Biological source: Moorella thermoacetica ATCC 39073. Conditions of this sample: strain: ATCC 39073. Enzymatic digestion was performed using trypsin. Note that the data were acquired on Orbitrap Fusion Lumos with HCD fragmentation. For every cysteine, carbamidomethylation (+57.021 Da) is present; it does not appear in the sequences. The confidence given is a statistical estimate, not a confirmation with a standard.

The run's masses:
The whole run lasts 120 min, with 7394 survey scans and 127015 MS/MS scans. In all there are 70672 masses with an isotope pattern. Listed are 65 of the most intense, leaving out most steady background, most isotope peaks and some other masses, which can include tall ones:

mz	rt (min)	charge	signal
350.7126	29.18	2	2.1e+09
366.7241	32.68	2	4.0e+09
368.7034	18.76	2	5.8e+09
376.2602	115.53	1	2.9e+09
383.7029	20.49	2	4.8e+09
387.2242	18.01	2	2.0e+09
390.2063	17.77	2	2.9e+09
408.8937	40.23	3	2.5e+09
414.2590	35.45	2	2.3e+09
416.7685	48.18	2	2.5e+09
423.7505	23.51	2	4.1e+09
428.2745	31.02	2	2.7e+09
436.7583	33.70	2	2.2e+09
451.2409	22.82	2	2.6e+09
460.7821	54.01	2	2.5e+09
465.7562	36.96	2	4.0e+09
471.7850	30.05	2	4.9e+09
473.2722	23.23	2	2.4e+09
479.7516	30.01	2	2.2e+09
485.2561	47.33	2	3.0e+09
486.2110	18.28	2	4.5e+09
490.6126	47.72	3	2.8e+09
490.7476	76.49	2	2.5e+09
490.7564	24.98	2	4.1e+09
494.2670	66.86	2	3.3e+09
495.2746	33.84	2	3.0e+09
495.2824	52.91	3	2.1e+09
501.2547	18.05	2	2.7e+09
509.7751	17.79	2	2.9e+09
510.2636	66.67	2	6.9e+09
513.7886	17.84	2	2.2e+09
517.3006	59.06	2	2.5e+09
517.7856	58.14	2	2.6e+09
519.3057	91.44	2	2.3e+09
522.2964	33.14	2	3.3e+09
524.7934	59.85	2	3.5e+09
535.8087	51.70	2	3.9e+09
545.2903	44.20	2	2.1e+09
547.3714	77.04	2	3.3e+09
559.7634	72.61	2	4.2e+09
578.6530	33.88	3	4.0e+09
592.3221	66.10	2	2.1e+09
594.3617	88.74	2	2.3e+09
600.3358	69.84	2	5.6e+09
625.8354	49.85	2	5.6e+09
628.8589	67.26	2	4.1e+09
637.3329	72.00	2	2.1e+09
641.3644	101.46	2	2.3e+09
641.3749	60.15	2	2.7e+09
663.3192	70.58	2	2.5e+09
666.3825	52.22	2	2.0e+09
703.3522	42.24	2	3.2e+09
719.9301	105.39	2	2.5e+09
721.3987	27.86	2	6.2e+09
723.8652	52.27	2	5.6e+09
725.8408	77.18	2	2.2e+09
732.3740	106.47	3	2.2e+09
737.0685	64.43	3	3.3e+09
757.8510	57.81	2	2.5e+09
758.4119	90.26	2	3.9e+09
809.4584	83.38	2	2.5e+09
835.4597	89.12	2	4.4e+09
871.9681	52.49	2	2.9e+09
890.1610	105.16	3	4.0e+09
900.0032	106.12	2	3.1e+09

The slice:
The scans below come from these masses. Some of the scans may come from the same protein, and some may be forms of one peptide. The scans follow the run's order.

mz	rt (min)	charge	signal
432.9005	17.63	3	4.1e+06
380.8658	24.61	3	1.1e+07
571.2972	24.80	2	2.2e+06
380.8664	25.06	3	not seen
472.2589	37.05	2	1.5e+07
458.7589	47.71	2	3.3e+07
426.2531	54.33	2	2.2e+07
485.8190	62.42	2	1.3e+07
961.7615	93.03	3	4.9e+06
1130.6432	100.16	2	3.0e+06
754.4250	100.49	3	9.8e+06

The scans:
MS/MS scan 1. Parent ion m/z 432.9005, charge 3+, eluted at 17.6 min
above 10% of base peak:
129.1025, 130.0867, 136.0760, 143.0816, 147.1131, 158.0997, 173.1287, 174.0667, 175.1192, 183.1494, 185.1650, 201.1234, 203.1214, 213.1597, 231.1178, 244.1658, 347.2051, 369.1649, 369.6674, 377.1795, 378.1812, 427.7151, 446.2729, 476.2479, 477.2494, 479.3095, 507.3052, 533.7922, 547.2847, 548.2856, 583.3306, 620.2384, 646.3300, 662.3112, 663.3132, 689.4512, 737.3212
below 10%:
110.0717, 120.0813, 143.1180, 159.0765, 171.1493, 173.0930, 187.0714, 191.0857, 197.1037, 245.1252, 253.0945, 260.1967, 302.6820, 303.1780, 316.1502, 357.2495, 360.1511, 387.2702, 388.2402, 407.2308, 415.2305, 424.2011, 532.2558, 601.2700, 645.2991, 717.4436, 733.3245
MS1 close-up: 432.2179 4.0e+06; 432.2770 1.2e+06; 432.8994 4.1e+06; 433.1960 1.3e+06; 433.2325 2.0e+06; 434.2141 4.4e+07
Fragment assignments:
y1 +R 175.1192
y3 +GR 388.2402
y6++ +HDD 378.1812
y7++ +V 427.7151
y8++ +V 477.2494
y9++ +I 533.7922
y10++ +V 583.3306
b2 +MV 231.1178
y5-NH3 601.2700
y6-NH3++ 369.6674
a2 203.1214
immonium H 110.0717
Top hit: MVIVVHDDGRR, 0.99

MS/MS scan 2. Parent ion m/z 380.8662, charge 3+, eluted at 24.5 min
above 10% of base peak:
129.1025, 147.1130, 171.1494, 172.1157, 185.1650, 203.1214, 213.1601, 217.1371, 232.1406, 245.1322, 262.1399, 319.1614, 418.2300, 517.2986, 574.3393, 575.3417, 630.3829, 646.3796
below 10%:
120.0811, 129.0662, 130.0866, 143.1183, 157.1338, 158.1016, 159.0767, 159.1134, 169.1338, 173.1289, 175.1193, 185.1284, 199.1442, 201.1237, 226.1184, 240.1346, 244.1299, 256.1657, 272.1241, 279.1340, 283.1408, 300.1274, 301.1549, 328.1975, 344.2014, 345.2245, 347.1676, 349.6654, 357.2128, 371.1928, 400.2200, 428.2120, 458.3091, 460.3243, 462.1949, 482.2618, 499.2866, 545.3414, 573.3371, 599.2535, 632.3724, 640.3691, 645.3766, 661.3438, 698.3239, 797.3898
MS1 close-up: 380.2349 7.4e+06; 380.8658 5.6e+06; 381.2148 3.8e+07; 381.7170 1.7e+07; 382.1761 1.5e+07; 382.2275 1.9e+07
Against scan 1, this peptide measures about 156.10 Da lighter. Shared peaks include scan 1's y1. Shifted by that mass, divided by the ion's charge: scan 1's y3 to 232.1406 (y2 here), y6++ to 300.1274 (y5++ here), y7++ to 349.6654 (y6++ here).
Fragment assignments:
y1 +R 175.1193
y2 +G 232.1406
y3 +D 347.1676
y4 +D 462.1949
y5 +H 599.2535
y5++ 300.1274
y6 +V 698.3239
y6++ 349.6654
y7 +V 797.3898
b3 +MVI 344.2014
a2 203.1214
Top hit: MVIVVHDDGR, 0.90

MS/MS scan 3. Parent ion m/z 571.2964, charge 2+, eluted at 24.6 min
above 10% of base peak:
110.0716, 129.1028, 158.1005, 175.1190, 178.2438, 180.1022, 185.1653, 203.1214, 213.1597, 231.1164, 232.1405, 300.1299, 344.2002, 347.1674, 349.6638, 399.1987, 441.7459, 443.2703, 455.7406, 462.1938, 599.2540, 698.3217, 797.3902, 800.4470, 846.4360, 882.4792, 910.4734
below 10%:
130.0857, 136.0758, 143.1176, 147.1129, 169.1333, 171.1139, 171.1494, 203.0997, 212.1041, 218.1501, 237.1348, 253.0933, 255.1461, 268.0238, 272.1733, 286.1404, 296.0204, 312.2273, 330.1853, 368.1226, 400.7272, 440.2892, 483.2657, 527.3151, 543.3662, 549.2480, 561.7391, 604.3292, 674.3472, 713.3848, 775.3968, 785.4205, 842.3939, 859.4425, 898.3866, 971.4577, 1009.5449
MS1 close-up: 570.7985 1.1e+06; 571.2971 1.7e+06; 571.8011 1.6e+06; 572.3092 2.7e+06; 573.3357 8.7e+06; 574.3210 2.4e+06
Fragment assignments:
y1 +R 175.1190
y2 +G 232.1405
y3 +D 347.1674
y4 +D 462.1938
y5 +H 599.2540
y5++ 300.1299
y6 +V 698.3217
y6++ 349.6638
y7 +V 797.3902
y7++ 399.1987
y8 +I 910.4734
y8++ 455.7406
y9 +V 1009.5449
b2 +MV 231.1164
b3 +I 344.2002
b4 +V 443.2703
a2 203.1214
int VI-CO 185.1653
int VI 213.1597
int VH 237.1348
int HD 253.0933
int VIV 312.2273
int HDD 368.1226
immonium H 110.0716
Top hit: MVIVVHDDGR picked at isotope +1, 0.99

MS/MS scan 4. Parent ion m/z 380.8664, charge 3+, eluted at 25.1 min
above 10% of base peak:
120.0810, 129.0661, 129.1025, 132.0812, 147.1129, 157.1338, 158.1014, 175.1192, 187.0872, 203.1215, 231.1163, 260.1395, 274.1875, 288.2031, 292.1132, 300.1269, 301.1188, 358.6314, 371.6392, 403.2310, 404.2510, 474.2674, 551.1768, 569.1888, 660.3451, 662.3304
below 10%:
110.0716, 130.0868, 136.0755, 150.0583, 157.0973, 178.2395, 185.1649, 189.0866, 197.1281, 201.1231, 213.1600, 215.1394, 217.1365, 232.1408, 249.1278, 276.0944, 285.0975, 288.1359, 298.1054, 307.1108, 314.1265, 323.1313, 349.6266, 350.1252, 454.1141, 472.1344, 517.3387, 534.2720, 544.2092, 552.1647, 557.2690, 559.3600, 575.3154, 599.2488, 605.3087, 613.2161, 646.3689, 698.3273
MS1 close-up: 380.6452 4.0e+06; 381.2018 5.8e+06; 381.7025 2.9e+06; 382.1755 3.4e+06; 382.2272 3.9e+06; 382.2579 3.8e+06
The same precursor as scan 2. Recurring here: that scan's y1, y2, y5, y5++ and y6.
Fragment assignments:
y1 +R 175.1192
y2 +G 232.1408
y5 +HDD 599.2488
y5++ 300.1269
y6 +V 698.3273
b2 +MV 231.1163
a2 203.1215
immonium H 110.0716
Top hit: MVIVVHDDGR, 0.98

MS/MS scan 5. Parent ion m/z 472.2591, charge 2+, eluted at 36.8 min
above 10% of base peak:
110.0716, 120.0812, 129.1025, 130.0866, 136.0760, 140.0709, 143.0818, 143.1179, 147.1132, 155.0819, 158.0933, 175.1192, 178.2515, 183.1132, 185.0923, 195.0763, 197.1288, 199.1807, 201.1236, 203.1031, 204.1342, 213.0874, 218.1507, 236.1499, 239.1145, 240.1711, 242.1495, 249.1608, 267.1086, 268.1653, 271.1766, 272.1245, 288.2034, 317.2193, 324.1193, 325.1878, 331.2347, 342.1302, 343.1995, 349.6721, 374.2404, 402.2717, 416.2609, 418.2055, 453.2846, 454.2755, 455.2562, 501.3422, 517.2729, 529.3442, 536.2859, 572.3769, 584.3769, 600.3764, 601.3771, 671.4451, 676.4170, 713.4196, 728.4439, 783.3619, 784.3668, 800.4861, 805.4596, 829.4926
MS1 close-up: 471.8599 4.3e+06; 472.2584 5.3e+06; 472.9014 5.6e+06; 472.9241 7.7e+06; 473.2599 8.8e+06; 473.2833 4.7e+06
Fragment assignments:
y1 +K 147.1132
y2 +G 204.1342
y3 +I 317.2193
y4 +G 374.2404
y5++ +P 236.1499
y6 +L 584.3769
y7 +E 713.4196
y1-H2O 129.1025
y1-NH3 130.0866
b2-H2O 213.0874
b3-H2O 342.1302
a2 203.1031
Top hit: ETELPGIGK, 0.99
Probable second peptide in the scan: AAEVAVALAK (2+), giving b2 143.0818, y2 218.1507, b3 272.1245, y3 331.2347, y4 402.2717, y5 501.3422, y6 572.3769, y7 671.4451, y8 800.4861

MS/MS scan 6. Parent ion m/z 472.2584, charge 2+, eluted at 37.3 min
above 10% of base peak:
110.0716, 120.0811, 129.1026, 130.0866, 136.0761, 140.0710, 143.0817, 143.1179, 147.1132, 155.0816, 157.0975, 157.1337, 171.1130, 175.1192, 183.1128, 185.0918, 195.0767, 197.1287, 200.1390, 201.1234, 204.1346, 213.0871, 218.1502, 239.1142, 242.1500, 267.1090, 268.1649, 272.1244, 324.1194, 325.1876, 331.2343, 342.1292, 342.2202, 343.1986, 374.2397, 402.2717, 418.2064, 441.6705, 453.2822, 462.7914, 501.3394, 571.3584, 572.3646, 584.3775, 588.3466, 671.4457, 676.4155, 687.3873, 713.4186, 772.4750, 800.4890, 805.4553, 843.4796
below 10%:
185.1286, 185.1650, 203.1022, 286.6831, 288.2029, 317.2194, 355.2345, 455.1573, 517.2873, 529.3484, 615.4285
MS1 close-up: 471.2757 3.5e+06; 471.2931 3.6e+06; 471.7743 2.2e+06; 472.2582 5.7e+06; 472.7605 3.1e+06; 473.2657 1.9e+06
The same precursor as scan 5 and at about the same time. Recurring here: that scan's y1, y2, y3, y4, y6 and y7.
Fragment assignments:
y1 +K 147.1132
y2 +G 204.1346
y3 +I 317.2194
y4 +G 374.2397
y6 +LP 584.3775
y7 +E 713.4186
y1-H2O 129.1026
y1-NH3 130.0866
b2-H2O 213.0871
b3-H2O 342.1292
a2 203.1022
Top hit: ETELPGIGK, 0.99
Probable second peptide in the scan: AAEVAVALAK (2+), giving b2 143.0817, y2 218.1502, b3 272.1244, y3 331.2343, y4 402.2717, y5 501.3394, y7 671.4457, y8 800.4890

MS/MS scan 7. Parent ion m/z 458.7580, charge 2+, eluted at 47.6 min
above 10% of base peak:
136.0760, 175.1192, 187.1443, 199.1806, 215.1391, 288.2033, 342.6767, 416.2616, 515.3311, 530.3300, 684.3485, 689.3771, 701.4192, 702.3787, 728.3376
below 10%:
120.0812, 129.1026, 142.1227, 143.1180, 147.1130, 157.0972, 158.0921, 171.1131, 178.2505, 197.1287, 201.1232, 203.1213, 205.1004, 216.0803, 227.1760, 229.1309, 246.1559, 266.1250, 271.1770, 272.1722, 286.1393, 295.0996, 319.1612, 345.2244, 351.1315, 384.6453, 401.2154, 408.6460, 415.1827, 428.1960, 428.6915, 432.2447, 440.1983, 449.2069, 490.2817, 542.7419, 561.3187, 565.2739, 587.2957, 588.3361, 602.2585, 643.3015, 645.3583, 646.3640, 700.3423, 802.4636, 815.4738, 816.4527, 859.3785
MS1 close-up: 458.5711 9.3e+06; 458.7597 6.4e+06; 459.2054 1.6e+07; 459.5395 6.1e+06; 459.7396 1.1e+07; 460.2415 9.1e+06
Fragment assignments:
y1 +R 175.1192
y2 +I 288.2033
y4 +LE 530.3300
y5 +D 645.3583
y6 +G 702.3787
b2 +TI 215.1391
y1-NH3 158.0921
y2-NH3 271.1770
b2-H2O 197.1287
a2 187.1443
int IG-CO 143.1180
int IG 171.1131
int IGD 286.1393
int GDLE 415.1827
Top hit: TIGDLEIR, 0.99
Probable second peptide in the scan: HQLGEYMVAVAR (3+), giving y2 246.1559, b2 266.1250, y3 345.2244, y4 416.2616, y5 515.3311, b5 565.2739, b6 728.3376, b7 859.3785

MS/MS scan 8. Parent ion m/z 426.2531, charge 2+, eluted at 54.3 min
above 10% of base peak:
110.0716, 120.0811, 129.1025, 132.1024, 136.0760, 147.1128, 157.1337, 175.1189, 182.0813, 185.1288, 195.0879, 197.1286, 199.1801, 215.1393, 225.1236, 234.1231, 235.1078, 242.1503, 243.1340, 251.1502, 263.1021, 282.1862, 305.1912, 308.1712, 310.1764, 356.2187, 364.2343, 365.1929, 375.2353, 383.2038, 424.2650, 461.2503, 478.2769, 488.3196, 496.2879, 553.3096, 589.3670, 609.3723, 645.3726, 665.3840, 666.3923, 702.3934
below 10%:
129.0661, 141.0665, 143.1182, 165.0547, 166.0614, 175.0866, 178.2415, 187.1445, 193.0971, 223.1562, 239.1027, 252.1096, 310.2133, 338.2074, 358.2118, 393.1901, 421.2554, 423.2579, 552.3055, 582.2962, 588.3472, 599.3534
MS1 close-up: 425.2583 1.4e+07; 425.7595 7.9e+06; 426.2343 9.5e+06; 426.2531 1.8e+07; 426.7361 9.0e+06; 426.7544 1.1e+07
Fragment assignments:
y1 +I 132.1024
y4 +HGG 383.2038
y5 +L 496.2879
y6 +I 609.3723
y6++ 305.1912
b2 +EL 243.1340
b3 +I 356.2187
y4-H2O 365.1929
b2-H2O 225.1236
b3-H2O 338.2074
b5-H2O 588.3472
b6-H2O 645.3726
b7-H2O 702.3934
a2 215.1393
int HGG 252.1096
int LHG 308.1712
int ILH 364.2343
int ILHG 421.2554
immonium H 110.0716
Top hit: ELILHGGI, 0.98

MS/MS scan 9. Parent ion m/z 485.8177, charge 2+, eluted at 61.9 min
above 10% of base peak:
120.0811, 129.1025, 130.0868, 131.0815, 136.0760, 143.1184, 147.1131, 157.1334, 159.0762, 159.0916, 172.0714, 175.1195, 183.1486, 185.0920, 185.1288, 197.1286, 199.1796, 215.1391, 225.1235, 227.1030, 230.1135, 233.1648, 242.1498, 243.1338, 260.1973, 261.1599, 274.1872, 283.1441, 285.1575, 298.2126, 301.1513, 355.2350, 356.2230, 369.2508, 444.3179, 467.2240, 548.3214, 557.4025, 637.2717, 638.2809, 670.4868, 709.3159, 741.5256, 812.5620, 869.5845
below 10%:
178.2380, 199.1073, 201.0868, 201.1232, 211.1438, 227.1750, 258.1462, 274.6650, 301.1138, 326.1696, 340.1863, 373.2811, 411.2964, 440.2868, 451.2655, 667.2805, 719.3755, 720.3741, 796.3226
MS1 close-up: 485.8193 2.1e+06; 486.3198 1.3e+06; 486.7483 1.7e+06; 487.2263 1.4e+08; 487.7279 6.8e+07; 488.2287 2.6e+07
Fragment assignments:
y1 +K 147.1131
y2 +I 260.1973
y3 +I 373.2811
y4 +A 444.3179
y5 +I 557.4025
y6 +I 670.4868
y7 +A 741.5256
y8 +A 812.5620
y9 +G 869.5845
b2 +TG 159.0762
b3 +A 230.1135
b4 +A 301.1513
y1-H2O 129.1025
y1-NH3 130.0868
b4-H2O 283.1441
a2 131.0815
int AII 298.2126
int AAII 369.2508
int IIAI 411.2964
Top hit: TGAAIIAIIK, 0.99

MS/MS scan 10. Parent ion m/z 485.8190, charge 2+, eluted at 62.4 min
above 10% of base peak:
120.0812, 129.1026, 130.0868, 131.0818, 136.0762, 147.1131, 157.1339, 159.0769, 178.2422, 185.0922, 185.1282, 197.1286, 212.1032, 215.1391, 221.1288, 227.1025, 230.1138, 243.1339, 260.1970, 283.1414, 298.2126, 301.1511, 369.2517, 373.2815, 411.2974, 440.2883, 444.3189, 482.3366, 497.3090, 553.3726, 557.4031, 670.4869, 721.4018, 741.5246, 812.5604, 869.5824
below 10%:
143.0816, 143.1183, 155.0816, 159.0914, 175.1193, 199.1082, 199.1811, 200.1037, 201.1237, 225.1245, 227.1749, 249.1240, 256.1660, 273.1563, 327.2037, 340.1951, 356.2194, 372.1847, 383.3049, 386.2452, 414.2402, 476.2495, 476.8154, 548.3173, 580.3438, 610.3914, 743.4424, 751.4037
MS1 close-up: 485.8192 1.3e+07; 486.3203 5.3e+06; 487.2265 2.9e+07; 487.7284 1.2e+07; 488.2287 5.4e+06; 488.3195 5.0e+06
The same precursor as scan 9 and at about the same time. Shared peaks include that scan's y2, y3, y4, y5, y6, y7, y8 and y9.
Fragment assignments:
y1 +K 147.1131
y2 +I 260.1970
y3 +I 373.2815
y4 +A 444.3189
y5 +I 557.4031
y6 +I 670.4869
y7 +A 741.5246
y8 +A 812.5604
y9 +G 869.5824
b2 +TG 159.0769
b3 +A 230.1138
b4 +A 301.1511
y1-H2O 129.1026
y1-NH3 130.0868
b3-H2O 212.1032
b4-H2O 283.1414
b7-H2O 580.3438
a2 131.0818
a4 273.1563
p-H2O++ 476.8154
int AA 143.0816
int AI-CO 157.1339
int AI 185.1282
int II-CO 199.1811
int GAA 200.1037
int II 227.1749
int AAI 256.1660
int AII 298.2126
int AAII 369.2517
int IIAI 411.2974
Top hit: TGAAIIAIIK, 0.99

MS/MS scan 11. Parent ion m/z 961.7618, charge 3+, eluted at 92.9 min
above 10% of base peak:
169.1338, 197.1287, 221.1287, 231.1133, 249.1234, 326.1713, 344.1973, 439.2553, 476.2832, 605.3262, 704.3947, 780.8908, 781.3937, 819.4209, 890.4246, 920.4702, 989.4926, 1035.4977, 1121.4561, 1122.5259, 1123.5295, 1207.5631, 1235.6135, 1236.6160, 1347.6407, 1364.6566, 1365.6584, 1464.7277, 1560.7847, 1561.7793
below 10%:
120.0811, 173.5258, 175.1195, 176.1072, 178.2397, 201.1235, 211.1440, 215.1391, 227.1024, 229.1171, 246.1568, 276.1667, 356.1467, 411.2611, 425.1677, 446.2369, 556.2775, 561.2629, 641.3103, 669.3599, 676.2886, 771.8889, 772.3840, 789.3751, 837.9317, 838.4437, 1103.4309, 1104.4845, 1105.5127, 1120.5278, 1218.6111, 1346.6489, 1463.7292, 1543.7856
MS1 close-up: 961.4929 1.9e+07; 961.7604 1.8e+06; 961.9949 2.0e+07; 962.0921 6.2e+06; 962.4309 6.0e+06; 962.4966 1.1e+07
Fragment assignments:
y1 +R 175.1195
y2 +A 246.1568
y4 +AE 446.2369
y5 +D 561.2629
y6 +D 676.2886
y7 +L 789.3751
y8 +T 890.4246
y9 +V 989.4926
y10 +M 1120.5278
y11 +S 1207.5631
b9 1121.4561
a2 215.1391
immonium F 120.0811
Top hit: EIYHFDSNDPEESISMVTLDDAEAR, 0.90
Probable second peptide in the scan: FTIPVELSDTDVETVTR (2+), giving b2 249.1234, y2 276.1667, y4 476.2832, y5 605.3262, y6 704.3947, y7 819.4209, y8 920.4702, y9 1035.4977, y10 1122.5259, y11 1235.6135, y12 1364.6566, y13 1463.7292, y14 1560.7847

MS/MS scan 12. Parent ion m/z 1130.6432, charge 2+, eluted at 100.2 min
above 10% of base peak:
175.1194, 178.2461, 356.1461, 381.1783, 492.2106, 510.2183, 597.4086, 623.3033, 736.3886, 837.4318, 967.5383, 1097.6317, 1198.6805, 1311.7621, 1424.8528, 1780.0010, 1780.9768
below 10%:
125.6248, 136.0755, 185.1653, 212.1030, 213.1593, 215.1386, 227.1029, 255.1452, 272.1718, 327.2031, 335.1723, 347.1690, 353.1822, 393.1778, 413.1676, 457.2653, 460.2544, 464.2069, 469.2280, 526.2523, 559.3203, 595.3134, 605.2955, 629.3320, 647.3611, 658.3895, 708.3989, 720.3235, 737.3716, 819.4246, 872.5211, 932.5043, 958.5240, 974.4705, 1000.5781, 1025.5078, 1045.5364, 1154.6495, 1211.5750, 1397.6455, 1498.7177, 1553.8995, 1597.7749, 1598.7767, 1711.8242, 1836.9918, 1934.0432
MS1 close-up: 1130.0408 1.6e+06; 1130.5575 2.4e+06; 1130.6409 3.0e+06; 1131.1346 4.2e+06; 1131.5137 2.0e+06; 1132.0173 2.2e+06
Fragment assignments:
y1 +R 175.1194
y3 +GD 347.1690
y4 +L 460.2544
y5 +V 559.3203
y6 +V 658.3895
y8 +TI 872.5211
y10 +GA 1000.5781
y11 +P 1097.6317
y12 +T 1198.6805
y13 +I 1311.7621
y14 +I 1424.8528
y15 +E 1553.8995
y17 +PE 1780.0010
y18 +G 1836.9918
y19 +P 1934.0432
y19++ 967.5383
b2 +VL 213.1593
b3 +N 327.2031
y19-H2O++ 958.5240
a2 185.1653
int NP 212.1030
int IT 215.1386
int PE 227.1029
int PEE 356.1461
int PGPE 381.1783
int GPEE 413.1676
int EIIT 457.2653
int PEEI 469.2280
int PGPEE 510.2183
int PGPEEI 623.3033
Top hit: VLNPGPEEIITPGATIVVLGDR, 0.90

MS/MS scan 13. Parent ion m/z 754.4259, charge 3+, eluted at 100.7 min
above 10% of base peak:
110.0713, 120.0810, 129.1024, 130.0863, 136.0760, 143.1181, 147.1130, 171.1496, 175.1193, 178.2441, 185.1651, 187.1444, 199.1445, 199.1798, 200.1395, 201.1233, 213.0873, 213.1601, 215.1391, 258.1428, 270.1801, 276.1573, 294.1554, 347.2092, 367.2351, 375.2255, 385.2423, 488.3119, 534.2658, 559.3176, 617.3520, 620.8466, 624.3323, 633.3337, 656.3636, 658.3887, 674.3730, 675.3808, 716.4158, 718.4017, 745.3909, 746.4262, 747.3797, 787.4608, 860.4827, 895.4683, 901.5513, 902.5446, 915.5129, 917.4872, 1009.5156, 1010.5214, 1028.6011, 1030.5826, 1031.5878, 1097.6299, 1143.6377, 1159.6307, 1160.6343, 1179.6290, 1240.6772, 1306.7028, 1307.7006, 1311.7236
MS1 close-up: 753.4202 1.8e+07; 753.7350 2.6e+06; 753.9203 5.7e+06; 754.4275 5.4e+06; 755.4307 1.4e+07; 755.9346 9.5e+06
Fragment assignments:
y1 +R 175.1193
y5 559.3176
y6 +V 658.3887
y11 1097.6299
b2 +VL 213.1601
a2 185.1651
Top hit: VLNPGPEEIITPGATIVVLGDR picked at isotope +1, 0.60

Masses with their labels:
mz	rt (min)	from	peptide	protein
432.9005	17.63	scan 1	MVIVVHDDGRR	Potassium/proton antiporter regulatory subunit, CPA2 family (Q2RGS8)
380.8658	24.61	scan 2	MVIVVHDDGR	Potassium/proton antiporter regulatory subunit, CPA2 family (Q2RGS8)
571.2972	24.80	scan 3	MVIVVHDDGR picked at isotope +1	Potassium/proton antiporter regulatory subunit, CPA2 family (Q2RGS8)
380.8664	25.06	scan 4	MVIVVHDDGR	Potassium/proton antiporter regulatory subunit, CPA2 family (Q2RGS8)
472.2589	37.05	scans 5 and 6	ETELPGIGK	Potassium/proton antiporter regulatory subunit, CPA2 family (Q2RGS8)
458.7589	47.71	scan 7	TIGDLEIR	Potassium/proton antiporter regulatory subunit, CPA2 family (Q2RGS8)
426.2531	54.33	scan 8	ELILHGGI	Potassium/proton antiporter regulatory subunit, CPA2 family (Q2RGS8)
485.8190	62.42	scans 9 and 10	TGAAIIAIIK	Potassium/proton antiporter regulatory subunit, CPA2 family (Q2RGS8)
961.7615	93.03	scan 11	EIYHFDSNDPEESISMVTLDDAEAR	Potassium/proton antiporter regulatory subunit, CPA2 family (Q2RGS8)
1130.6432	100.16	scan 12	VLNPGPEEIITPGATIVVLGDR	Potassium/proton antiporter regulatory subunit, CPA2 family (Q2RGS8)
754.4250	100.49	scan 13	VLNPGPEEIITPGATIVVLGDR picked at isotope +1 (uncertain)	Potassium/proton antiporter regulatory subunit, CPA2 family (Q2RGS8), if the peptide is right

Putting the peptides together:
- Scans 1, 2, 3, 4, 5, 6, 7, 8, 9, 10, 11 and 12: 8 peptides of Potassium/proton antiporter regulatory subunit, CPA2 family (Moth_2066, Q2RGS8). These scans cover residues 5-13, 25-60, 103-110, 113-122, 127-148 and 156-163 of its 163 residues. Scan 13 may belong here too.